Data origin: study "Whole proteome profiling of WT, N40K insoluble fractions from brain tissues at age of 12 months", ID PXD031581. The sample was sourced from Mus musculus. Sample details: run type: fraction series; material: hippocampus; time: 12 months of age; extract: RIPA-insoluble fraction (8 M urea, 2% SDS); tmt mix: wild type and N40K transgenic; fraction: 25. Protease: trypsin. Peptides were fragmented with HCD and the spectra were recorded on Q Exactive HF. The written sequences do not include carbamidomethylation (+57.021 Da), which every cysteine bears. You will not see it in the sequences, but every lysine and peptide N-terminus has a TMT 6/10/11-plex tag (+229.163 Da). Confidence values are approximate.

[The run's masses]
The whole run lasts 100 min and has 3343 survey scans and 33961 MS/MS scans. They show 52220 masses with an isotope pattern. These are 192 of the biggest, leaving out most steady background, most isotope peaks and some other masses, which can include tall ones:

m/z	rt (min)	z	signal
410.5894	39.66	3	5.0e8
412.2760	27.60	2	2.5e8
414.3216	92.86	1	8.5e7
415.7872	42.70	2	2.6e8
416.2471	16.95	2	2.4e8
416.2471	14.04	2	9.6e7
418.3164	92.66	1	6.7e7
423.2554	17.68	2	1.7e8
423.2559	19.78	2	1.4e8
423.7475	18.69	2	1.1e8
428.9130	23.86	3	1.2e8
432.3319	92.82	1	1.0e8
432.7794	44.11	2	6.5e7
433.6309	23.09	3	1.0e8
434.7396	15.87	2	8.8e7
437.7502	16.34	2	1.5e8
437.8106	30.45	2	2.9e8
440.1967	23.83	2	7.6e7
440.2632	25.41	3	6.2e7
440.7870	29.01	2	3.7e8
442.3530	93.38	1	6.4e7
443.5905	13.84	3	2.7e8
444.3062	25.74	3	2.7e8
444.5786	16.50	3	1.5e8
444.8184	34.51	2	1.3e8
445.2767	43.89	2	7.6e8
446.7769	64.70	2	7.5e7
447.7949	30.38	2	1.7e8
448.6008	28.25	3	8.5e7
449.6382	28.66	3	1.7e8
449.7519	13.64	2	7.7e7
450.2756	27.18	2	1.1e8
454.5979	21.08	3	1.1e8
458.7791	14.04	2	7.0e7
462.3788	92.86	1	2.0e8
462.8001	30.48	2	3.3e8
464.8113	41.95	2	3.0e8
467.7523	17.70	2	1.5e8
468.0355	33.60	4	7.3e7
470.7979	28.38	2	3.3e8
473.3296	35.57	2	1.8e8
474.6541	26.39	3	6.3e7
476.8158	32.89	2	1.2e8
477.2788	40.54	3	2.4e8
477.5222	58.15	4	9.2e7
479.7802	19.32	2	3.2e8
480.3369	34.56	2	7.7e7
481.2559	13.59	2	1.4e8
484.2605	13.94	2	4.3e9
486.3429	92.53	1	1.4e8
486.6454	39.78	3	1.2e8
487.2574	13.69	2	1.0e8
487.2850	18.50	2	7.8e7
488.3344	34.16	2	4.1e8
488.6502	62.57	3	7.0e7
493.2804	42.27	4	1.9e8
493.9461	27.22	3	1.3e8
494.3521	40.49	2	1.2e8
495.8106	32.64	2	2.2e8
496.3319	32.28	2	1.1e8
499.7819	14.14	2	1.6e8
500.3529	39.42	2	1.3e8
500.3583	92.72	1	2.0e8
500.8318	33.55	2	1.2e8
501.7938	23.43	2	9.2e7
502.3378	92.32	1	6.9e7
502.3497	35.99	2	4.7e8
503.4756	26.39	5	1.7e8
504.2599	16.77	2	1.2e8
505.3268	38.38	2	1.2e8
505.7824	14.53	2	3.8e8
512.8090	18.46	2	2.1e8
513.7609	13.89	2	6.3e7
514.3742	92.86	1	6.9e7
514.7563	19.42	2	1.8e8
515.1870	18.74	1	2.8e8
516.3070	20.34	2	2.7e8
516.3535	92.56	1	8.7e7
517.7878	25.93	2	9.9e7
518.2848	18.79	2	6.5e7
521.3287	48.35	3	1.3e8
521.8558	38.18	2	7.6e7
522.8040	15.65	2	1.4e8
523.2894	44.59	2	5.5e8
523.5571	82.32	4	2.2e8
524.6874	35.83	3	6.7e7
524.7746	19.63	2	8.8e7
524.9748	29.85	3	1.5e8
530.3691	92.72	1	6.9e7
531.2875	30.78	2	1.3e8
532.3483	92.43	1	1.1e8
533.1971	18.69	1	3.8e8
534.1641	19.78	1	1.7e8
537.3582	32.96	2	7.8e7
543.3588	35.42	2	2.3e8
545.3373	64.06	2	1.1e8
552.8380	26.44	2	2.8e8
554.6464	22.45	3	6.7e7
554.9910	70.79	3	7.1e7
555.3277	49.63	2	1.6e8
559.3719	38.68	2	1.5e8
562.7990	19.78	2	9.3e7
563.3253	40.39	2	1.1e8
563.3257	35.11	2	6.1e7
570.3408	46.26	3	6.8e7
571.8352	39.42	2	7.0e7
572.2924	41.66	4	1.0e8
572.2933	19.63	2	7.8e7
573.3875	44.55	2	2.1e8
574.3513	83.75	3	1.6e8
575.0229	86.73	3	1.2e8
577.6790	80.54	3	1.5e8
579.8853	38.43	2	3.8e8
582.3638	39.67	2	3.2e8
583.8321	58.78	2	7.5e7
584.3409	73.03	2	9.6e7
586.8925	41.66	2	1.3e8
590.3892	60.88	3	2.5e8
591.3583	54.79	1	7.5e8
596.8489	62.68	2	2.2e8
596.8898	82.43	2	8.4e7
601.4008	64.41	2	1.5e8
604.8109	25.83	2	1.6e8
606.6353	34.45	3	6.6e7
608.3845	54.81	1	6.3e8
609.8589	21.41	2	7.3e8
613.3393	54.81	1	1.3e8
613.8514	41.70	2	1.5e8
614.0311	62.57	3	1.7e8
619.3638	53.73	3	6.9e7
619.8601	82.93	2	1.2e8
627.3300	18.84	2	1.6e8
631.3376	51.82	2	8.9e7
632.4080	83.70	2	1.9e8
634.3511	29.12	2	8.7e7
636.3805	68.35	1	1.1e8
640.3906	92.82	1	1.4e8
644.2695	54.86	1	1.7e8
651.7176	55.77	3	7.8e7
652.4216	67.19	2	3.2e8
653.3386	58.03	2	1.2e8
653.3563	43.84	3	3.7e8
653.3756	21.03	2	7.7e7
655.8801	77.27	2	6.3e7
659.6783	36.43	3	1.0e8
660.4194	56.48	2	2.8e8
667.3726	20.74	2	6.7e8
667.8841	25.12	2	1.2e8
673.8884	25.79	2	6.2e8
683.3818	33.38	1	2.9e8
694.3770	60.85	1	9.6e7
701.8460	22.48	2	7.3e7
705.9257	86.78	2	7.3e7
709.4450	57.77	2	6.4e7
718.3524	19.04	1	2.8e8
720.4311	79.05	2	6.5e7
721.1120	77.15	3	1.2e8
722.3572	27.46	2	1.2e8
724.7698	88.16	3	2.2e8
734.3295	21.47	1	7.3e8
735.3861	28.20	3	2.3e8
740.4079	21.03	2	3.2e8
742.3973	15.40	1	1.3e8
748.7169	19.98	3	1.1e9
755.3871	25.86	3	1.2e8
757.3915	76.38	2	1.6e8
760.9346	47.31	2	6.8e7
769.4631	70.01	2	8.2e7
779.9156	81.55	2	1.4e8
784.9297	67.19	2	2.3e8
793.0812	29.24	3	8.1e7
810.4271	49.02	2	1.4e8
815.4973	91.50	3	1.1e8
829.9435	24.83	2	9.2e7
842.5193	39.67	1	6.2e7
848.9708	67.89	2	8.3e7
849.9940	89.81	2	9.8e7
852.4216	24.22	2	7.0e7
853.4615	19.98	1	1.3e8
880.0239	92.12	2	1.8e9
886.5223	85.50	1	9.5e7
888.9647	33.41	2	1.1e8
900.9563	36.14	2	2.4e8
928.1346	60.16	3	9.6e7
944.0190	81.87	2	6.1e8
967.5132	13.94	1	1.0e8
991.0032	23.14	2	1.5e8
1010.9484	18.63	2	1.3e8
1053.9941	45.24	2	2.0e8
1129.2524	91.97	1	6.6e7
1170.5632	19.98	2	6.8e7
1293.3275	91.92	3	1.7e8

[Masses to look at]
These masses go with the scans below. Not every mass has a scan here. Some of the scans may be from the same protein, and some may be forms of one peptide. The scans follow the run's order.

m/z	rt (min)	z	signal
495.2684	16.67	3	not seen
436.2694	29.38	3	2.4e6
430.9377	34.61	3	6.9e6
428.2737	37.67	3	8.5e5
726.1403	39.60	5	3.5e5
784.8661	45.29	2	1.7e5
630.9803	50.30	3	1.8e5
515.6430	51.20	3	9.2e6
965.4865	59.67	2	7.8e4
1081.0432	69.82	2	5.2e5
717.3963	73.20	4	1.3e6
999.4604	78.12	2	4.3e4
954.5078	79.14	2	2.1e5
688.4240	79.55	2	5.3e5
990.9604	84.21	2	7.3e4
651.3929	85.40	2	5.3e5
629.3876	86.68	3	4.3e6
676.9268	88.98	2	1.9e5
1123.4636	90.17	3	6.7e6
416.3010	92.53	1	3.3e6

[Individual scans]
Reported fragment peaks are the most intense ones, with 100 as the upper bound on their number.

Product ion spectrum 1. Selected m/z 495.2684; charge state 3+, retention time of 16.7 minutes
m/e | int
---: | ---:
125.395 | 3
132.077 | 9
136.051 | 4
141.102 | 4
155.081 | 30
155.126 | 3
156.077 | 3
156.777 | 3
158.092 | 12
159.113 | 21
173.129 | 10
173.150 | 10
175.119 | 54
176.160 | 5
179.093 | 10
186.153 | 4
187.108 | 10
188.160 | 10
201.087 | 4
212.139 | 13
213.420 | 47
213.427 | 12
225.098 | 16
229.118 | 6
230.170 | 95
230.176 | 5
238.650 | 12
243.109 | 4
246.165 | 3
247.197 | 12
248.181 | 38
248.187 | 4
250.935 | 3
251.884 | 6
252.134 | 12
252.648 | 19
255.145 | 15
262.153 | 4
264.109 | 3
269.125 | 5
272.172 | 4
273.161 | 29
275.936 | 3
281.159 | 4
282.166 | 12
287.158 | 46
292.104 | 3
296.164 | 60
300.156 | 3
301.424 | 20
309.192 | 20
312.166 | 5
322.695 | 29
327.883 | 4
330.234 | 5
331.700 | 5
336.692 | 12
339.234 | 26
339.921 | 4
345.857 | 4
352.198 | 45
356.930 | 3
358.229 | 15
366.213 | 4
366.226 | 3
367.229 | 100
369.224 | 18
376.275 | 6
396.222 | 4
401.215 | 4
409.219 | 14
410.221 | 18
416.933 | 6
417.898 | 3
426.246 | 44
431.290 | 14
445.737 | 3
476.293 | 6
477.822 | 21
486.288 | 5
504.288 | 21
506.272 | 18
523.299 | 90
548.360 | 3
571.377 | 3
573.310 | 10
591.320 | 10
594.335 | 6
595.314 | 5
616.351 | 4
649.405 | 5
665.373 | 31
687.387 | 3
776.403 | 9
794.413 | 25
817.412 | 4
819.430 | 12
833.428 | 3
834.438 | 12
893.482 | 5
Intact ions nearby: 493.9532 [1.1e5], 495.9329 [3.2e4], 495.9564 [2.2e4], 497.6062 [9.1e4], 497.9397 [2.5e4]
Assigned peaks: 155.08: int. PG; 158.09: y1-NH3; 159.11: int. SV-CO; 175.12: y1; 187.11: int. SV; 201.09: int. EA; 225.10: int. HS; 229.12: int. VE; 230.17: cleaved tag; 252.13: int. PGP; 252.65: b2++; 255.15: y2-NH3; 262.15: y5++; 272.17: y2; 287.16: b3-H2O++; 296.16: b3++; 300.16: int. VEA; 336.69: b4-H2O++; 339.23: a1; 352.20: y3-NH3; 367.23: b1; 369.22: y3; 401.22: b5-H2O++; 409.22: y4-NH3; 410.22: b5++; 426.25: y4; 445.74: b6++; 476.29: a2; 504.29: b2; 506.27: y5-NH3; 523.30: y5; 573.31: b3-H2O; 591.32: b3; 594.34: y6; 665.37: y7; 776.40: y8-H2O; 794.41: y8; 819.43: b5; 893.48: y9
Proposed peptide: HHSVEAAPGPPR
Match confidence: 90%
Source protein: Protein ELFN1 (Elfn1, Q8C8T7)

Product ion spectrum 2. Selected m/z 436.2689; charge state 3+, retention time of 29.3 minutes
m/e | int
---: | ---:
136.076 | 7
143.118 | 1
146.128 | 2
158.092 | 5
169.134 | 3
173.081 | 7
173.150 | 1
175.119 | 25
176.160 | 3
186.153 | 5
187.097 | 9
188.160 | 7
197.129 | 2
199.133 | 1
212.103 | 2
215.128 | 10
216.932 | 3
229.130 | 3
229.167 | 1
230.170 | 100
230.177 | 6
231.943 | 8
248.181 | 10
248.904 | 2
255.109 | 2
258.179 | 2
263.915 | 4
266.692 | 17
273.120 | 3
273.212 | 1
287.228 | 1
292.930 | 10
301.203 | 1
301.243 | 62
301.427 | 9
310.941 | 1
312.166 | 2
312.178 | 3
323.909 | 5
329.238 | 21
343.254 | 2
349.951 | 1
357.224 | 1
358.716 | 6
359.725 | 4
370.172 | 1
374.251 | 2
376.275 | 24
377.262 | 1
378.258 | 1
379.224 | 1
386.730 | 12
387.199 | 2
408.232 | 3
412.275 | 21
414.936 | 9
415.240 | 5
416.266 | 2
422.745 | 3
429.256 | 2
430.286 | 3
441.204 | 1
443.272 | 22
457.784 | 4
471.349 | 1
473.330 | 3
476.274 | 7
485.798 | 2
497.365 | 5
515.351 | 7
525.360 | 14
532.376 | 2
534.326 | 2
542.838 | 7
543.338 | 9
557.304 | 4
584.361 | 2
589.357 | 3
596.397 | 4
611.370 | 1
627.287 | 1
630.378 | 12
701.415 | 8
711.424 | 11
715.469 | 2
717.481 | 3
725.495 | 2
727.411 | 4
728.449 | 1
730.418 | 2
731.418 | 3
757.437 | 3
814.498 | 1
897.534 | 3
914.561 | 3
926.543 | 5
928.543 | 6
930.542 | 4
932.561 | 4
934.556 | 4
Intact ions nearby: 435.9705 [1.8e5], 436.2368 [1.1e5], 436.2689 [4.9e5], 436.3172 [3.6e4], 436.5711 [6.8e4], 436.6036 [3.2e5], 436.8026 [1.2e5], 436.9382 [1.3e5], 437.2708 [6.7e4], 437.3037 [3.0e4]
Assigned peaks: 230.17: cleaved tag; 258.18: y2-NH3++; 266.69: y2++; 301.24: a1; 329.24: b1; 359.73: y4++; 376.28: y1; 412.28: b2-CH4SO; 414.94: parent-CH4SO+++; 416.27: y5++; 476.27: b2; 515.35: y2-NH3; 525.36: b3-CH4SO; 532.38: y2; 589.36: b3; 596.40: b4-CH4SO; 630.38: y3-NH3; 701.42: y4-NH3; 711.42: b5-CH4SO; 814.50: y5-NH3; 914.56: y6-CH4SO
Proposed peptide: VM[+15.9949]LADRK
Match confidence: 95%
Source protein: Protein kinase C alpha type (Prkca, P20444)

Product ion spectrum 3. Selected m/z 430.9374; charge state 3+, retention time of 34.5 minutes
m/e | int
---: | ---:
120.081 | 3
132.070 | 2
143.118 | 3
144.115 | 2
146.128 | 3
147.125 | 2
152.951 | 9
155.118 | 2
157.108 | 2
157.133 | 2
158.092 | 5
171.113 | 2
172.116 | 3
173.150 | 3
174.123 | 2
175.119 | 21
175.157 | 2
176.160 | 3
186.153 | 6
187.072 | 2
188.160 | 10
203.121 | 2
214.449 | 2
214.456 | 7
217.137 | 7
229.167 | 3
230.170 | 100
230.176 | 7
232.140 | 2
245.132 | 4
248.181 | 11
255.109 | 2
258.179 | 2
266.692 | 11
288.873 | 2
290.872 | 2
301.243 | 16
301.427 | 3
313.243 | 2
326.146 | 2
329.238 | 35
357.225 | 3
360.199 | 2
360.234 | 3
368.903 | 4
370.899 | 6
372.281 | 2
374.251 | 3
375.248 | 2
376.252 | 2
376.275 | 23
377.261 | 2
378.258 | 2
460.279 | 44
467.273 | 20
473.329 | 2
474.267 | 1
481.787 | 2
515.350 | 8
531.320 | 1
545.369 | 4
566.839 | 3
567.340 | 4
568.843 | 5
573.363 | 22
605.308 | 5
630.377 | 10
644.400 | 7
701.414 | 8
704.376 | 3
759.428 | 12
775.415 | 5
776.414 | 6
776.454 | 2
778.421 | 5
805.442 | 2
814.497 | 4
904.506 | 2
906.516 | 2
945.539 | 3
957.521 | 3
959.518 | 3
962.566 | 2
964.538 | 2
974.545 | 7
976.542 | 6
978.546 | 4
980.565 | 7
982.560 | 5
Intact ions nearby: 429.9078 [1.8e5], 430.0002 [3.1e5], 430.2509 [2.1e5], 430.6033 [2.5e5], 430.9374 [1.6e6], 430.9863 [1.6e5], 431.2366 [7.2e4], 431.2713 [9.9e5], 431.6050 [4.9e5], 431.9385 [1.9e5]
Relative to scan 2, this peptide measures about 15.99 Da lighter. Recurring here: that scan's b1, y1 and y2++. Shifted by that mass: scan 2's b2 to 460.28, b3 to 573.36.
Assigned peaks: 230.17: cleaved tag; 258.18: y2-NH3++; 266.69: y2++; 301.24: a1; 329.24: b1; 376.28: y1; 460.28: b2; 481.79: y6++; 515.35: y2-NH3; 545.37: a3; 573.36: b3; 630.38: y3-NH3; 644.40: b4; 701.41: y4-NH3; 759.43: b5; 814.50: y5-NH3; 945.54: y6-NH3; 962.57: y6
Proposed peptide: VMLADRK
Match confidence: 98%
Source protein: Protein kinase C alpha type (Prkca, P20444)

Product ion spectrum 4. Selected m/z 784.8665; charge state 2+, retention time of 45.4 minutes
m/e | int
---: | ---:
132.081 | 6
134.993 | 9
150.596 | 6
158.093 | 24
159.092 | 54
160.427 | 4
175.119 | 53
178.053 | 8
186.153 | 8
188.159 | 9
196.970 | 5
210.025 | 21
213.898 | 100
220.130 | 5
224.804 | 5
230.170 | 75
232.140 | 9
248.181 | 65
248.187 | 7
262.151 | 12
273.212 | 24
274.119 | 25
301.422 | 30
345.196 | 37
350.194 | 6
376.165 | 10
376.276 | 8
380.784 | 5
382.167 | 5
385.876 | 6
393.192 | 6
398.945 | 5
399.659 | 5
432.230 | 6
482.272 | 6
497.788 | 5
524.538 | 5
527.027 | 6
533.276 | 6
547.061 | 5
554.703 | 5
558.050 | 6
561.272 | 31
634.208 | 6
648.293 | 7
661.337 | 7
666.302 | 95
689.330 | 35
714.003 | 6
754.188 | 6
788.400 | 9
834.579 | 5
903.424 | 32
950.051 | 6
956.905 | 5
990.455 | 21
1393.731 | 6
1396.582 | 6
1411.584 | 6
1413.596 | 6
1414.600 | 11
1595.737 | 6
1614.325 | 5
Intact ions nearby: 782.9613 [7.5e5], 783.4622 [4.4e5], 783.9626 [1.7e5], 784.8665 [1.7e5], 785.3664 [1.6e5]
Assigned peaks: 158.09: y1-NH3; 159.09: immonium W; 175.12: y1; 230.17: cleaved tag; 262.15: y2; 274.12: int. SW; 345.20: b1; 376.17: y3-NH3; 382.17: y6-H2O++; 393.19: y3; 432.23: b2; 533.28: a3; 561.27: b3; 648.29: y5-H2O; 661.34: a4; 666.30: y5; 689.33: b4; 788.40: b5; 903.42: b6; 990.46: b7
Proposed peptide: DSEQVDSWMSR
Match confidence: 99%
Source protein: Spectrin alpha chain, erythrocytic 1 (Spta1, P08032)

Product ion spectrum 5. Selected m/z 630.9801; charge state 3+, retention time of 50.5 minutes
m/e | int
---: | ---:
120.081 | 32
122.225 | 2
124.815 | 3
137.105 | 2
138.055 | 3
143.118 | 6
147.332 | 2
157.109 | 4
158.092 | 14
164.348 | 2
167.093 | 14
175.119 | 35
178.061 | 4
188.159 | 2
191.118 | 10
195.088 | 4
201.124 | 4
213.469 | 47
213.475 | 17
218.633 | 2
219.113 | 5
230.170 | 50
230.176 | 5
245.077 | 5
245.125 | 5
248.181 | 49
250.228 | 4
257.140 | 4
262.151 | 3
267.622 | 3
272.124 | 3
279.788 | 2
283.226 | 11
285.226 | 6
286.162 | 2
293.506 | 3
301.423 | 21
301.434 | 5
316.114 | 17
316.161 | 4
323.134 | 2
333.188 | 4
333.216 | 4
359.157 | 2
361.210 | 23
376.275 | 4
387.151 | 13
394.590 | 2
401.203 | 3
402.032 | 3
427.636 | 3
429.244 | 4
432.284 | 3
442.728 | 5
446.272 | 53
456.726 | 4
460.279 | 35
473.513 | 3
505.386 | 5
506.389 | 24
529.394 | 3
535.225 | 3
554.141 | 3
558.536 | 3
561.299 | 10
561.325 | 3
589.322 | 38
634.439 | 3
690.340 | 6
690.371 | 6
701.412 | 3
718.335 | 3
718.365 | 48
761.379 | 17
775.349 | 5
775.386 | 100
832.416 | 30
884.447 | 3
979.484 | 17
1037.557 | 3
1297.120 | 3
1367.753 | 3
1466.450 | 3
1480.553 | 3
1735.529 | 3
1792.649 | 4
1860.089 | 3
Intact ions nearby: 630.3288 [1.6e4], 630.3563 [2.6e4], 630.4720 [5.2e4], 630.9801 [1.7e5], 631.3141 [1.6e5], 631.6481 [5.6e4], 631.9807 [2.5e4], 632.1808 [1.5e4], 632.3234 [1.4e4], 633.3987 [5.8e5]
Assigned peaks: 120.08: immonium F; 157.11: y1-H2O; 158.09: y1-NH3; 167.09: int. GH-CO; 175.12: y1; 191.12: int. FA-CO; 195.09: int. GH; 219.11: int. FA; 230.17: cleaved tag; 245.08: int. ED; 245.13: y2-NH3; 262.15: y2; 272.12: int. AAE; 316.11: int. EEG; 316.16: y3-NH3; 333.19: y3; 333.22: a1; 361.21: b1; 387.15: int. AAED; 429.24: y4-NH3; 432.28: a2; 446.27: y4; 456.73: b6++; 460.28: b2; 561.30: y5; 561.33: a3; 589.32: b3; 690.34: y6; 690.37: a4; 718.37: b4; 761.38: y7; 775.39: b5; 832.42: y8; 979.48: y9
Proposed peptide: MVEEGHFAAEDIASR
Match confidence: 99%
Source protein: Spectrin alpha chain, erythrocytic 1 (Spta1, P08032)

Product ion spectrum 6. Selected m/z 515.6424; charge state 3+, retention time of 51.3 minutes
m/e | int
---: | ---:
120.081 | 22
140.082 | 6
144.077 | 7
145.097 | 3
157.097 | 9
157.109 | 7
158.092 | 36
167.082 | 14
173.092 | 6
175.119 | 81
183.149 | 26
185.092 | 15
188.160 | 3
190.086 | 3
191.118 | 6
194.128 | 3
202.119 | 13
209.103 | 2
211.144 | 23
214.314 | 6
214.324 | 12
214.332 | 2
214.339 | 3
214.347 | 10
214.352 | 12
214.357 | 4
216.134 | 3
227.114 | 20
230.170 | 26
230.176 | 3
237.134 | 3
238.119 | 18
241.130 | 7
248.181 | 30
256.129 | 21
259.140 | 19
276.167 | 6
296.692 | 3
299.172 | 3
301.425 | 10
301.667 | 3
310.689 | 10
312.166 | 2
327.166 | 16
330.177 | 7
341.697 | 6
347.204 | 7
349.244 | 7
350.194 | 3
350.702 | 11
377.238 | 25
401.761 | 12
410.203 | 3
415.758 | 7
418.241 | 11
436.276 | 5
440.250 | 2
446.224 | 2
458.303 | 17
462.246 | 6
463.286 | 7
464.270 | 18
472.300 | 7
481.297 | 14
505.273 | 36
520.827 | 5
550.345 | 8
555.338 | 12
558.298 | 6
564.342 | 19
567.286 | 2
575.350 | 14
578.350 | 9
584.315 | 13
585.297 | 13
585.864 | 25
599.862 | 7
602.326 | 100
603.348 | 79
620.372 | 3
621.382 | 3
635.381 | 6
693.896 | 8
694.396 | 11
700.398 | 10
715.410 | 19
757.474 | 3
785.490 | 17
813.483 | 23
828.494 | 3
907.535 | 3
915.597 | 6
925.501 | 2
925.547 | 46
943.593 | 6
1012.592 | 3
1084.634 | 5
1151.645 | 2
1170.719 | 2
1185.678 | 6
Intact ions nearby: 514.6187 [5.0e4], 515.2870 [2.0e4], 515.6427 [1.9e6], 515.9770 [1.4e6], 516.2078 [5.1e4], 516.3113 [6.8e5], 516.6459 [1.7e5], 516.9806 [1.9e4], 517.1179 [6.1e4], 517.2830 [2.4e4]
Assigned peaks: 120.08: immonium F; 145.10: int. AT-CO; 157.10: int. PS-CO; 157.11: y1-H2O; 158.09: y1-NH3; 167.08: int. PS-H2O; 173.09: int. AT; 175.12: y1; 183.15: int. PL-CO; 185.09: int. PS; 211.14: int. PL; 230.17: cleaved tag; 238.12: int. PSA-H2O; 256.13: int. PSA; 259.14: y2-NH3; 276.17: y2; 301.67: y6++; 310.69: b3++; 327.17: int. PSAA; 330.18: y3-NH3; 347.20: y3; 349.24: a1; 350.70: b4-NH3++; 377.24: b1; 415.76: b5++; 418.24: y4; 436.28: a2; 464.27: b2; 472.30: b6++; 505.27: y5; 520.83: b7++; 555.34: b8-H2O++; 564.34: b8++; 584.32: y6-H2O; 585.30: y6-NH3; 599.86: b9++; 602.33: y6; 603.35: b3-NH3; 620.37: b3; 635.38: b10++; 700.40: b4-NH3; 715.41: y7; 813.48: b5-NH3; 828.49: y8; 907.54: y9-H2O; 915.60: a6; 925.55: y9; 943.59: b6; 1151.65: y11-NH3
Proposed peptide: FSRPLLPSAATR
Match confidence: 99%
Source protein: PH and SEC7 domain-containing protein 1 (Psd, Q5DTT2)

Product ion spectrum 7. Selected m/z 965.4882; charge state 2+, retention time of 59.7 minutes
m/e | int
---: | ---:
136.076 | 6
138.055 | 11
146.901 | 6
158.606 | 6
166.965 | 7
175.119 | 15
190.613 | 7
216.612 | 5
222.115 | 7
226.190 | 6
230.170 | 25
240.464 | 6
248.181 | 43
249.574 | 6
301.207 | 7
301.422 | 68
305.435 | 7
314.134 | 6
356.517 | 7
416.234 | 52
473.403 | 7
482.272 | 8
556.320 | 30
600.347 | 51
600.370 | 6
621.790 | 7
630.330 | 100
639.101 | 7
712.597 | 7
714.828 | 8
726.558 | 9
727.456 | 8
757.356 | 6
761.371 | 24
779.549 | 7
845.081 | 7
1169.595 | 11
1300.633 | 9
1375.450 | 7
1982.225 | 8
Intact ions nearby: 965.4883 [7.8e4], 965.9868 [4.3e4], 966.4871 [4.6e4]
Assigned peaks: 136.08: immonium Y; 175.12: y1; 230.17: cleaved tag; 301.21: b1; 314.13: int. PDT; 416.23: b2; 482.27: y4-NH3; 600.35: y5; 630.33: b4; 761.37: b5; 1169.60: y10; 1300.63: y11
Proposed peptide: ADVDMPPYPDTPVQR
Match confidence: 90%
Source protein: Tudor domain-containing protein 7 (Tdrd7, Q8K1H1)

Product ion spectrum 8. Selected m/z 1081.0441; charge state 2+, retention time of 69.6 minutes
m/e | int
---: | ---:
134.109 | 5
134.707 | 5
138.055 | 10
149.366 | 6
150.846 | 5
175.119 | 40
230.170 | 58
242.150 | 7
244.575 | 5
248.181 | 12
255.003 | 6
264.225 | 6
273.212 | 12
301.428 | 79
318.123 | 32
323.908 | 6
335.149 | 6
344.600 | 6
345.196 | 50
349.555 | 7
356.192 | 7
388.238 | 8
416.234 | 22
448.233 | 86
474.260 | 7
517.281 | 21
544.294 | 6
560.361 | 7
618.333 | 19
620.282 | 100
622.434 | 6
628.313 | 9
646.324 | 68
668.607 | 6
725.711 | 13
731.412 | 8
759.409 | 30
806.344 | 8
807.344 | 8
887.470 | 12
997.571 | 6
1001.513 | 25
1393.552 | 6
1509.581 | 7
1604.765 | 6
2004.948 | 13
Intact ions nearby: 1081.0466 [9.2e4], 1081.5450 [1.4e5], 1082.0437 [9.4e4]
Assigned peaks: 175.12: y1; 230.17: cleaved tag; 242.15: int. IQ; 318.12: y2-NH3; 335.15: y2; 345.20: b1; 356.19: int. IQN; 388.24: a2; 416.23: b2; 448.23: y3; 517.28: b3; 618.33: a4; 620.28: y5; 628.31: b4-H2O; 646.32: b4; 731.41: a5; 759.41: b5; 806.34: y7; 887.47: b6; 1001.51: b7
Proposed peptide: DATEIQNIQIADGDICR
Match confidence: 99%
Source protein: Vacuolar protein sorting-associated protein 26C (Vps26c, O35075)

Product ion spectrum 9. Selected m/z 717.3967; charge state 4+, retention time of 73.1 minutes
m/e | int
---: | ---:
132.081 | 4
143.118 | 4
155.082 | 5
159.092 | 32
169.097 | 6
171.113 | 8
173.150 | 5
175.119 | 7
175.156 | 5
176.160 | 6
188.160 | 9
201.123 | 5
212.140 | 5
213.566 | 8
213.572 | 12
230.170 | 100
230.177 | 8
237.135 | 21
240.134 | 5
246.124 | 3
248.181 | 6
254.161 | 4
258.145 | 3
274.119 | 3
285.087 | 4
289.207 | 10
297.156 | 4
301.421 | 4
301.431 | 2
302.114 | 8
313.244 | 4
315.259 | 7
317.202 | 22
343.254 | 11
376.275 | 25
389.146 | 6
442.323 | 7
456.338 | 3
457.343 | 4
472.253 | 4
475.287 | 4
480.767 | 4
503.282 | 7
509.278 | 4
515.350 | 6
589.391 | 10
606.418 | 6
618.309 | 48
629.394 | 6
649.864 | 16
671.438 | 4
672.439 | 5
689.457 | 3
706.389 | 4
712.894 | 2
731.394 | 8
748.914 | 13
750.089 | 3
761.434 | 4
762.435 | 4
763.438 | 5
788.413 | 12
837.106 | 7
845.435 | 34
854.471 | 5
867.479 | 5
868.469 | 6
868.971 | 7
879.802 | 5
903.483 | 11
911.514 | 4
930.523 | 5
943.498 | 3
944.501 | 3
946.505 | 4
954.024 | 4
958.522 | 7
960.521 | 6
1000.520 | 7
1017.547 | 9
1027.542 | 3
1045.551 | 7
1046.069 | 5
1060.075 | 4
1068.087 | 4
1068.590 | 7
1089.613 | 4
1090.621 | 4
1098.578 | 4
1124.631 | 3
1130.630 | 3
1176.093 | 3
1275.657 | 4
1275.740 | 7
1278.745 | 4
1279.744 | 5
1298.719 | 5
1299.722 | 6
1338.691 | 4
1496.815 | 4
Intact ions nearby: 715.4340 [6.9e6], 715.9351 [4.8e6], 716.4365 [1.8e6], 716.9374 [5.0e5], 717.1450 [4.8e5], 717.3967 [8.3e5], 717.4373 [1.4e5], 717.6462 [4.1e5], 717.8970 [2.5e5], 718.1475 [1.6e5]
Assigned peaks: 143.12: int. LG-CO; 155.08: int. GP; 159.09: immonium W; 169.10: int. AP; 171.11: int. LG; 201.12: int. IS; 230.17: cleaved tag; 240.13: int. GIS-H2O; 254.16: int. PR; 258.15: int. GIS; 274.12: int. WD-CO; 289.21: a1; 302.11: int. WD; 317.20: b1; 376.28: y1; 472.25: y6-NH3++; 475.29: a2; 480.77: y6++; 503.28: b2; 509.28: y7++; 515.35: y2-NH3; 618.31: b3; 629.39: y3-NH3; 649.86: y10++; 712.89: parent-NH3++++; 731.39: b4; 748.91: y12++; 750.09: y20+++; 788.41: b5; 845.44: b6; 868.47: b15++; 868.97: b15++ iso1; 930.52: a7; 943.50: y6-NH3; 944.50: y6-NH3 iso1; 958.52: b7; 960.52: y6; 1000.52: y7-NH3; 1017.55: y7; 1027.54: b8-H2O; 1045.55: b8; 1068.09: y19++; 1068.59: y19++ iso1; 1098.58: b9-H2O; 1124.63: y20++; 1130.63: y8; 1298.72: y10; 1299.72: y10 iso1; 1496.82: y12
Proposed peptide: SWDLGGISAPRPTPALGPGCNRK at M+1
Match confidence: 99%
Source protein: PH and SEC7 domain-containing protein 1 (Psd, Q5DTT2)

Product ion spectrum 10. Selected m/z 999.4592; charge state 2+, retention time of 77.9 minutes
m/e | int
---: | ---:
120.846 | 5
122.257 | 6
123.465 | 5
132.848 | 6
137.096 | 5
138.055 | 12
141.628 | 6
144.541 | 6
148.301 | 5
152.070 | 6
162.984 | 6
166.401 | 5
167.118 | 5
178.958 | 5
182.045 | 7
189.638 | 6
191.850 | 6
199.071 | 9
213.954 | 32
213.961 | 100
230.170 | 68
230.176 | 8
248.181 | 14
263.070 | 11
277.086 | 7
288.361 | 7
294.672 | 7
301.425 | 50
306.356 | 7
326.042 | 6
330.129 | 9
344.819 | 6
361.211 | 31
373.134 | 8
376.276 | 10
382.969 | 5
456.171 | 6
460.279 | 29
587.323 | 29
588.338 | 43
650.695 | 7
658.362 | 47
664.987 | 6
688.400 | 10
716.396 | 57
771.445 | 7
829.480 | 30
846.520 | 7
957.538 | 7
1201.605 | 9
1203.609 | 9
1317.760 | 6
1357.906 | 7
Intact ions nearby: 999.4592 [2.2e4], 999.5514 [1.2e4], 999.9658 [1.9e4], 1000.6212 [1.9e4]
Assigned peaks: 230.17: cleaved tag; 330.13: int. DVD; 361.21: b1; 373.13: int. QED; 460.28: b2; 588.34: b3; 688.40: a4; 716.40: b4; 829.48: b5; 957.54: b6; 1201.61: b8
Proposed peptide: MVQQLQEDVDM[+15.9949]EEAS at M+1
Match confidence: 99%
Source protein: Predicted gene 20509 (Gm20509, G3UZF1)

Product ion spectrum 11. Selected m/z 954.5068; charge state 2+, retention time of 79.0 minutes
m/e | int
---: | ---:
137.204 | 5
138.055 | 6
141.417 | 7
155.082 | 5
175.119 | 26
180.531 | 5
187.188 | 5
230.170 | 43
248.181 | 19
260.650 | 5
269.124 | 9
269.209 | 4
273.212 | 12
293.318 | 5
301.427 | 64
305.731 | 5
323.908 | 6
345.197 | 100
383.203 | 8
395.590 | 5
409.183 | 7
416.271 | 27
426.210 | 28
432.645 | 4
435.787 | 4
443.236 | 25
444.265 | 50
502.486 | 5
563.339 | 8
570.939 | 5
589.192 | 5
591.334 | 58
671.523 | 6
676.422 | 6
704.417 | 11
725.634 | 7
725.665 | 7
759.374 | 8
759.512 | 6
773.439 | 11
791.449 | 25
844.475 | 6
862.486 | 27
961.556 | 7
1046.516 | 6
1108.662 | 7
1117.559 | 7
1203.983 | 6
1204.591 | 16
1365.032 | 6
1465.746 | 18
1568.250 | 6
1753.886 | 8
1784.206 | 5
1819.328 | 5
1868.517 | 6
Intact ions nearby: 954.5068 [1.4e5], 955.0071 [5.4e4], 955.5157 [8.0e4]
Assigned peaks: 155.08: int. PG; 175.12: y1; 230.17: cleaved tag; 269.12: int. PGN; 345.20: b1; 416.27: a2; 426.21: y4-NH3; 443.24: y4; 444.27: b2; 563.34: a3; 591.33: b3; 676.42: a4; 704.42: b4; 759.37: y8; 773.44: b5-H2O; 791.45: b5; 844.48: b6-H2O; 862.49: b6; 961.56: b7; 1046.52: y11; 1117.56: y12; 1204.59: y13
Proposed peptide: DVFLSAVSTAASSPGNR
Match confidence: 99%
Source protein: Tudor domain-containing protein 7 (Tdrd7, Q8K1H1)

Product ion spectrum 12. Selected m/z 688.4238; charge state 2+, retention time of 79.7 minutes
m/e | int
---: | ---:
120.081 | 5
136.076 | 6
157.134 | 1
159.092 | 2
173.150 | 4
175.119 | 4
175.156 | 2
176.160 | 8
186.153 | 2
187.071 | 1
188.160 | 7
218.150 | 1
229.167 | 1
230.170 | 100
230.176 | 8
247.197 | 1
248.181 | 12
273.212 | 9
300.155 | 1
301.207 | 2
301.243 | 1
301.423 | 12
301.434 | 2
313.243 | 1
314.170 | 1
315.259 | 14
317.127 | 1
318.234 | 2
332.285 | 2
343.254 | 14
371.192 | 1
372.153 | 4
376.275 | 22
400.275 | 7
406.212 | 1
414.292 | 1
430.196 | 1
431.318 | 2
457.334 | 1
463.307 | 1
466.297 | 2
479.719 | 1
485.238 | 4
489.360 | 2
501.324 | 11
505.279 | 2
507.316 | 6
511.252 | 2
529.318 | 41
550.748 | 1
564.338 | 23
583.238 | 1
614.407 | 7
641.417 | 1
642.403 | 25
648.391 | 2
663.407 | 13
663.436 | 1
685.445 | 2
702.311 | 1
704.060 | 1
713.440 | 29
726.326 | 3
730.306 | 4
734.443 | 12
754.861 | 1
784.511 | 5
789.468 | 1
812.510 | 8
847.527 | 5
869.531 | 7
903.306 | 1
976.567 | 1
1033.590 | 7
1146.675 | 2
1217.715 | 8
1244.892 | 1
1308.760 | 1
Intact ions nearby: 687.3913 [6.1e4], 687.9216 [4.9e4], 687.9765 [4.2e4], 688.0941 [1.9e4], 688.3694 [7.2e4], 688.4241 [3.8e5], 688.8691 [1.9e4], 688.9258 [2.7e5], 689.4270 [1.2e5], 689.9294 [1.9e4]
Assigned peaks: 187.07: int. GE; 230.17: cleaved tag; 300.16: int. GEL; 314.17: int. ELA; 315.26: a1; 343.25: b1; 371.19: int. GELA; 376.28: y1; 400.28: b2; 501.32: a3; 507.32: y2; 529.32: b3; 564.34: y3; 614.41: a4; 642.40: b4; 663.41: y4; 685.45: a5; 713.44: b5; 734.44: y5; 784.51: a6; 812.51: b6; 847.53: y6; 869.53: b7; 976.57: y7; 1033.59: y8
Proposed peptide: LGELAVGMK
Match confidence: 99%
Source protein: Zinc finger and BTB domain containing 16 (Zbtb16, Q3UQ17)

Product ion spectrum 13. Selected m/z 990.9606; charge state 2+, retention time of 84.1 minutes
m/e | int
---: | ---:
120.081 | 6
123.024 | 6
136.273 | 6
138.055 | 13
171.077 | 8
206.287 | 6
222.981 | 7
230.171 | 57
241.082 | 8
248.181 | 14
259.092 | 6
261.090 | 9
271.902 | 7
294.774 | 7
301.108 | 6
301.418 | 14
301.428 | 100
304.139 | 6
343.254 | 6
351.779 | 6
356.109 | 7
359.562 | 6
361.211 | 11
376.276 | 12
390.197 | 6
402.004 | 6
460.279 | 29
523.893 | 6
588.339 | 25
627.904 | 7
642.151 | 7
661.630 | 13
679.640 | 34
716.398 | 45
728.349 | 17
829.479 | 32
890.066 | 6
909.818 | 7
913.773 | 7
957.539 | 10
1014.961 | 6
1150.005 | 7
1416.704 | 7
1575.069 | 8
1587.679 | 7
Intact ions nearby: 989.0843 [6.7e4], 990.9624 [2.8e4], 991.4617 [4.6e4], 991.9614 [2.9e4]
Assigned peaks: 230.17: cleaved tag; 361.21: b1; 460.28: b2; 588.34: b3; 716.40: b4; 829.48: b5; 957.54: b6
Proposed peptide: MVQQLQEDVDMEEAS
Match confidence: 90%
Source protein: Predicted gene 20509 (Gm20509, G3UZF1)

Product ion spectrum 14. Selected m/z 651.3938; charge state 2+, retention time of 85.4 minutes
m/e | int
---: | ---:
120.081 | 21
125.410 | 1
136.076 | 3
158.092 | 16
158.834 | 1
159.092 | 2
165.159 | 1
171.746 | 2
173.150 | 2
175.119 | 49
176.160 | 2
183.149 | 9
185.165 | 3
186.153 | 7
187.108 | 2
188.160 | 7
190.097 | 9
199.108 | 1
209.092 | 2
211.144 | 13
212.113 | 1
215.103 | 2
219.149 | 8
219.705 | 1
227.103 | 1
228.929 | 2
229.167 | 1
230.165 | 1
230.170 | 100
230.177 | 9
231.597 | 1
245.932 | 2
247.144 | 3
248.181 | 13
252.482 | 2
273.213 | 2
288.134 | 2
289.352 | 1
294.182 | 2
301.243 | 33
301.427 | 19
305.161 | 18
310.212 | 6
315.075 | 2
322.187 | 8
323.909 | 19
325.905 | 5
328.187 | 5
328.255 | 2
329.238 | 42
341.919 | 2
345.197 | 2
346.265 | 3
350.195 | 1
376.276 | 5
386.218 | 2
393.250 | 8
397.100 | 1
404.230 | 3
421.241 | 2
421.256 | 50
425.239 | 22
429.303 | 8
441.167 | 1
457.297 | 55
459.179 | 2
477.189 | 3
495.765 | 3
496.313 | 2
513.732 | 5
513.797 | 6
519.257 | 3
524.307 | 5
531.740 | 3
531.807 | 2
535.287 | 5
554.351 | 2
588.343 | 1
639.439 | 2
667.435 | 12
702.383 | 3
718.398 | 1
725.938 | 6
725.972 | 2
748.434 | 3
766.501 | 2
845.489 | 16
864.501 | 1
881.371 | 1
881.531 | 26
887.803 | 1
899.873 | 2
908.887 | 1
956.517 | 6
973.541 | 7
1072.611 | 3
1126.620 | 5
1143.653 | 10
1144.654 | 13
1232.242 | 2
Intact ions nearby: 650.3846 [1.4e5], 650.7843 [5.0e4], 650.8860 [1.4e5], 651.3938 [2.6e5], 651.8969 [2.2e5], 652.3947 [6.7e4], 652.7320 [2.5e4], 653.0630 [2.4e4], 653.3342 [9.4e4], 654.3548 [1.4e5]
Assigned peaks: 120.08: immonium F; 158.09: y1-NH3; 175.12: y1; 183.15: int. PL-CO; 187.11: int. VD-CO; 211.14: int. PL; 215.10: int. VD; 219.15: int. VF-CO; 230.17: cleaved tag; 247.14: int. VF; 301.24: a1; 305.16: y2-NH3; 310.21: int. PLV; 322.19: y2; 328.19: int. LVD; 329.24: b1; 404.23: y3-NH3; 421.26: y3; 425.24: int. PLVD; 429.30: a2; 457.30: b2; 519.26: y4-NH3; 524.31: int. PLVDV; 554.35: b3; 639.44: a4; 667.44: b4; 748.43: y6; 766.50: b5; 845.49: y7; 864.50: b6-NH3; 881.53: b6; 956.52: y8-NH3; 973.54: y8
Proposed peptide: VQPLVDVFR
Match confidence: 99%
Source protein: Tudor domain-containing protein 7 (Tdrd7, Q8K1H1)

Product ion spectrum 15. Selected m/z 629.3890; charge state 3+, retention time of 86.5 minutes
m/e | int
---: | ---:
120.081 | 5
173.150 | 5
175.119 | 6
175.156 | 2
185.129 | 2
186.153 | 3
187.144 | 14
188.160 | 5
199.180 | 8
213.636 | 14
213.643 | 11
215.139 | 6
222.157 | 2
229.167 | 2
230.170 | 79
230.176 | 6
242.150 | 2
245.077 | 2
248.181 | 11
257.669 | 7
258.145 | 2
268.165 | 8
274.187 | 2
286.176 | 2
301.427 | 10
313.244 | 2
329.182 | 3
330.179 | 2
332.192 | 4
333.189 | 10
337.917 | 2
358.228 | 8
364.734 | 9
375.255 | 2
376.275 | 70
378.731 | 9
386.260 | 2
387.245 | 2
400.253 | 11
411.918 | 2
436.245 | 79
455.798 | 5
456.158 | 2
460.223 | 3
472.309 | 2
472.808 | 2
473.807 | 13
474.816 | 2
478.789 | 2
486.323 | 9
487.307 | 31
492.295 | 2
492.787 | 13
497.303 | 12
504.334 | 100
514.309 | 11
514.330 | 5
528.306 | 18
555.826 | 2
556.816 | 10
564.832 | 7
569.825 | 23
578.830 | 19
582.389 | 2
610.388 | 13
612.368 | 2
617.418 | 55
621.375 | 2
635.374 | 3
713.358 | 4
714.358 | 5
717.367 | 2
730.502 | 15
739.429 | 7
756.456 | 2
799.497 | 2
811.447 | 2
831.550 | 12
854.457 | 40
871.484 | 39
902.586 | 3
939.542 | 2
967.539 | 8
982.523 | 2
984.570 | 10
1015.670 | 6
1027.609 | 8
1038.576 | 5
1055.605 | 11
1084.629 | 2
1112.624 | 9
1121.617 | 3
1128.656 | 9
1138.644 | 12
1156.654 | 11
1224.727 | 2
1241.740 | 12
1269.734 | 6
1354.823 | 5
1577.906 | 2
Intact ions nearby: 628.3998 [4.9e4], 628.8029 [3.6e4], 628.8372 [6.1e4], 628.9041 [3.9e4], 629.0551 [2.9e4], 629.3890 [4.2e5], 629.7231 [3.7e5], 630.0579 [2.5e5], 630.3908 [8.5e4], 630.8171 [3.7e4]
Assigned peaks: 185.13: int. LA; 187.14: int. TL-CO; 215.14: int. TL; 230.17: cleaved tag; 242.15: int. IQ; 245.08: int. ED; 257.67: b2++; 268.17: int. LAT-H2O; 286.18: int. LAT; 358.23: b1; 376.28: y1; 378.73: b4++; 436.25: b5++; 486.32: y2-H2O; 487.31: y2-NH3; 492.79: b6++; 497.30: b2-NH3; 504.33: y2; 514.33: b2; 528.31: b7++; 569.83: b8-H2O++; 578.83: b8++; 610.39: b3-NH3; 617.42: y3; 621.38: y9-H2O++; 635.37: b9++; 730.50: y4; 739.43: b4-NH3; 756.46: b4; 831.55: y5; 854.46: b5-NH3; 871.48: b5; 902.59: y6; 967.54: b6-NH3; 984.57: b6; 1015.67: y7; 1027.61: a7; 1038.58: b7-NH3; 1055.61: b7; 1128.66: a8; 1138.64: b8-H2O; 1156.65: b8; 1241.74: y9-H2O; 1269.73: b9; 1354.82: y10-H2O
Proposed peptide: QRLEDLATLIQK
Match confidence: 99%
Source protein: Unconventional myosin-Ib (Myo1b, P46735)

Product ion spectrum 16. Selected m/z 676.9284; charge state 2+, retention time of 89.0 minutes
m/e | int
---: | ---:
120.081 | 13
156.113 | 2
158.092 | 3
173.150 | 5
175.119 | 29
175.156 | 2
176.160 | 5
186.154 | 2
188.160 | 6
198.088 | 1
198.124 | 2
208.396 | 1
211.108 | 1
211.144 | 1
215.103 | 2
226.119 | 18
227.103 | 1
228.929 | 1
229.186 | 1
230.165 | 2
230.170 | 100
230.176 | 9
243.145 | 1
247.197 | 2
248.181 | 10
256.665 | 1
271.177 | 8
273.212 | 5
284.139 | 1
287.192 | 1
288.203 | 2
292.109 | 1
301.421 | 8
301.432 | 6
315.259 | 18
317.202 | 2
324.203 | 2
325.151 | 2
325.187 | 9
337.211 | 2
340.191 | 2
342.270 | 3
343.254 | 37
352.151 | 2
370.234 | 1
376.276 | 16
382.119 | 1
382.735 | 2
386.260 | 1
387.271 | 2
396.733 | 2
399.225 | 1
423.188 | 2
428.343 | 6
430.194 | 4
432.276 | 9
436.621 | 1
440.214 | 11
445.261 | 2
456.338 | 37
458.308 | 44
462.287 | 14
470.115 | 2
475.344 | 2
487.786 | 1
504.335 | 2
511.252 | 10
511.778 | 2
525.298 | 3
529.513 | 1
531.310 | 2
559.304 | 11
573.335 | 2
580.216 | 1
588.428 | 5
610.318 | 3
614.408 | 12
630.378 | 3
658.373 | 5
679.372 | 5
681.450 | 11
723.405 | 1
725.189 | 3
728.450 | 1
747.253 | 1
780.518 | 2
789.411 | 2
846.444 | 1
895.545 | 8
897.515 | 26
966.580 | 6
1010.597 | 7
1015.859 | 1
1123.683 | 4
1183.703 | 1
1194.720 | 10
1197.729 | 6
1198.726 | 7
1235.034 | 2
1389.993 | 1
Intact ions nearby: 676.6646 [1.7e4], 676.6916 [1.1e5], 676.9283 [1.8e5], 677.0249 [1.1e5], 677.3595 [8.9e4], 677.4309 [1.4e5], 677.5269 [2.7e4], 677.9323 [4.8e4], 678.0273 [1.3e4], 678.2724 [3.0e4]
Assigned peaks: 158.09: y1-NH3; 175.12: y1; 230.17: cleaved tag; 271.18: y2-NH3; 288.20: y2; 315.26: a1; 325.19: int. PQV; 343.25: b1; 387.27: y3; 399.23: int. DAVL; 428.34: a2; 440.21: int. PQVD; 456.34: b2; 458.31: y4; 511.25: int. PQVDA; 573.34: y5; 610.32: int. PQVDAV; 681.45: b4; 780.52: b5; 895.55: b6; 897.52: y8; 966.58: b7; 1010.60: y9
Proposed peptide: LLPQVDAVLR
Match confidence: 99%
Source protein: Zinc finger CCHC domain-containing protein 2 (Zcchc2, Q69ZB8)

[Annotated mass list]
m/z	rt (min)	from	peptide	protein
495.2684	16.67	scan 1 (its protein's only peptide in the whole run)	HHSVEAAPGPPR	Elfn1 (rests on one peptide)
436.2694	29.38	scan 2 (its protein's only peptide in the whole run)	VM[+15.9949]LADRK	Prkca (rests on one peptide)
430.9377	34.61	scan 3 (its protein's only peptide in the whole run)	VMLADRK	Prkca (rests on one peptide)
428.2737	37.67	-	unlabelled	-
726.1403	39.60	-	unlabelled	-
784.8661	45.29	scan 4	DSEQVDSWMSR	Spta1
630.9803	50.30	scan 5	MVEEGHFAAEDIASR	Spta1
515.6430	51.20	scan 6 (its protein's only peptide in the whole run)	FSRPLLPSAATR	Psd (rests on one peptide)
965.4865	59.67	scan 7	ADVDMPPYPDTPVQR	Tdrd7
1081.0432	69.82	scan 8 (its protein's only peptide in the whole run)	DATEIQNIQIADGDICR	Vps26c (rests on one peptide)
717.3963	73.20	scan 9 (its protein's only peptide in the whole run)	SWDLGGISAPRPTPALGPGCNRK at M+1	Psd (rests on one peptide)
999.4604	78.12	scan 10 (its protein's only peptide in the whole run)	MVQQLQEDVDM[+15.9949]EEAS at M+1	Predicted gene 20509 (G3UZF1) (rests on one peptide)
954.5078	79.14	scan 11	DVFLSAVSTAASSPGNR	Tdrd7
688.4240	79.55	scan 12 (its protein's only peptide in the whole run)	LGELAVGMK	Zbtb16 (rests on one peptide)
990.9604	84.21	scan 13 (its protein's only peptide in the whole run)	MVQQLQEDVDMEEAS	Predicted gene 20509 (G3UZF1) (rests on one peptide)
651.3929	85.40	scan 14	VQPLVDVFR	Tdrd7
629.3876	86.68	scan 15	QRLEDLATLIQK	Myo1b
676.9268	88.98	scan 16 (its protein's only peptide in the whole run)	LLPQVDAVLR	Zcchc2 (rests on one peptide)
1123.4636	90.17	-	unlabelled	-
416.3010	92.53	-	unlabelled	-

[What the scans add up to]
- Scans 4 and 5: 2 peptides of Spectrin alpha chain, erythrocytic 1 (Spta1, P08032). These scans cover residues 482-492 and 857-871 of its 2415 residues.
- Scans 6 and 9: 2 peptides of PH and SEC7 domain-containing protein 1 (Psd, Q5DTT2). These scans cover residues 126-148 and 886-897 of its 1024 residues.
- Scans 7, 11 and 14: 3 peptides of Tudor domain-containing protein 7 (Tdrd7, Q8K1H1). These scans cover residues 154-168, 835-851 and 993-1001 of its 1086 residues.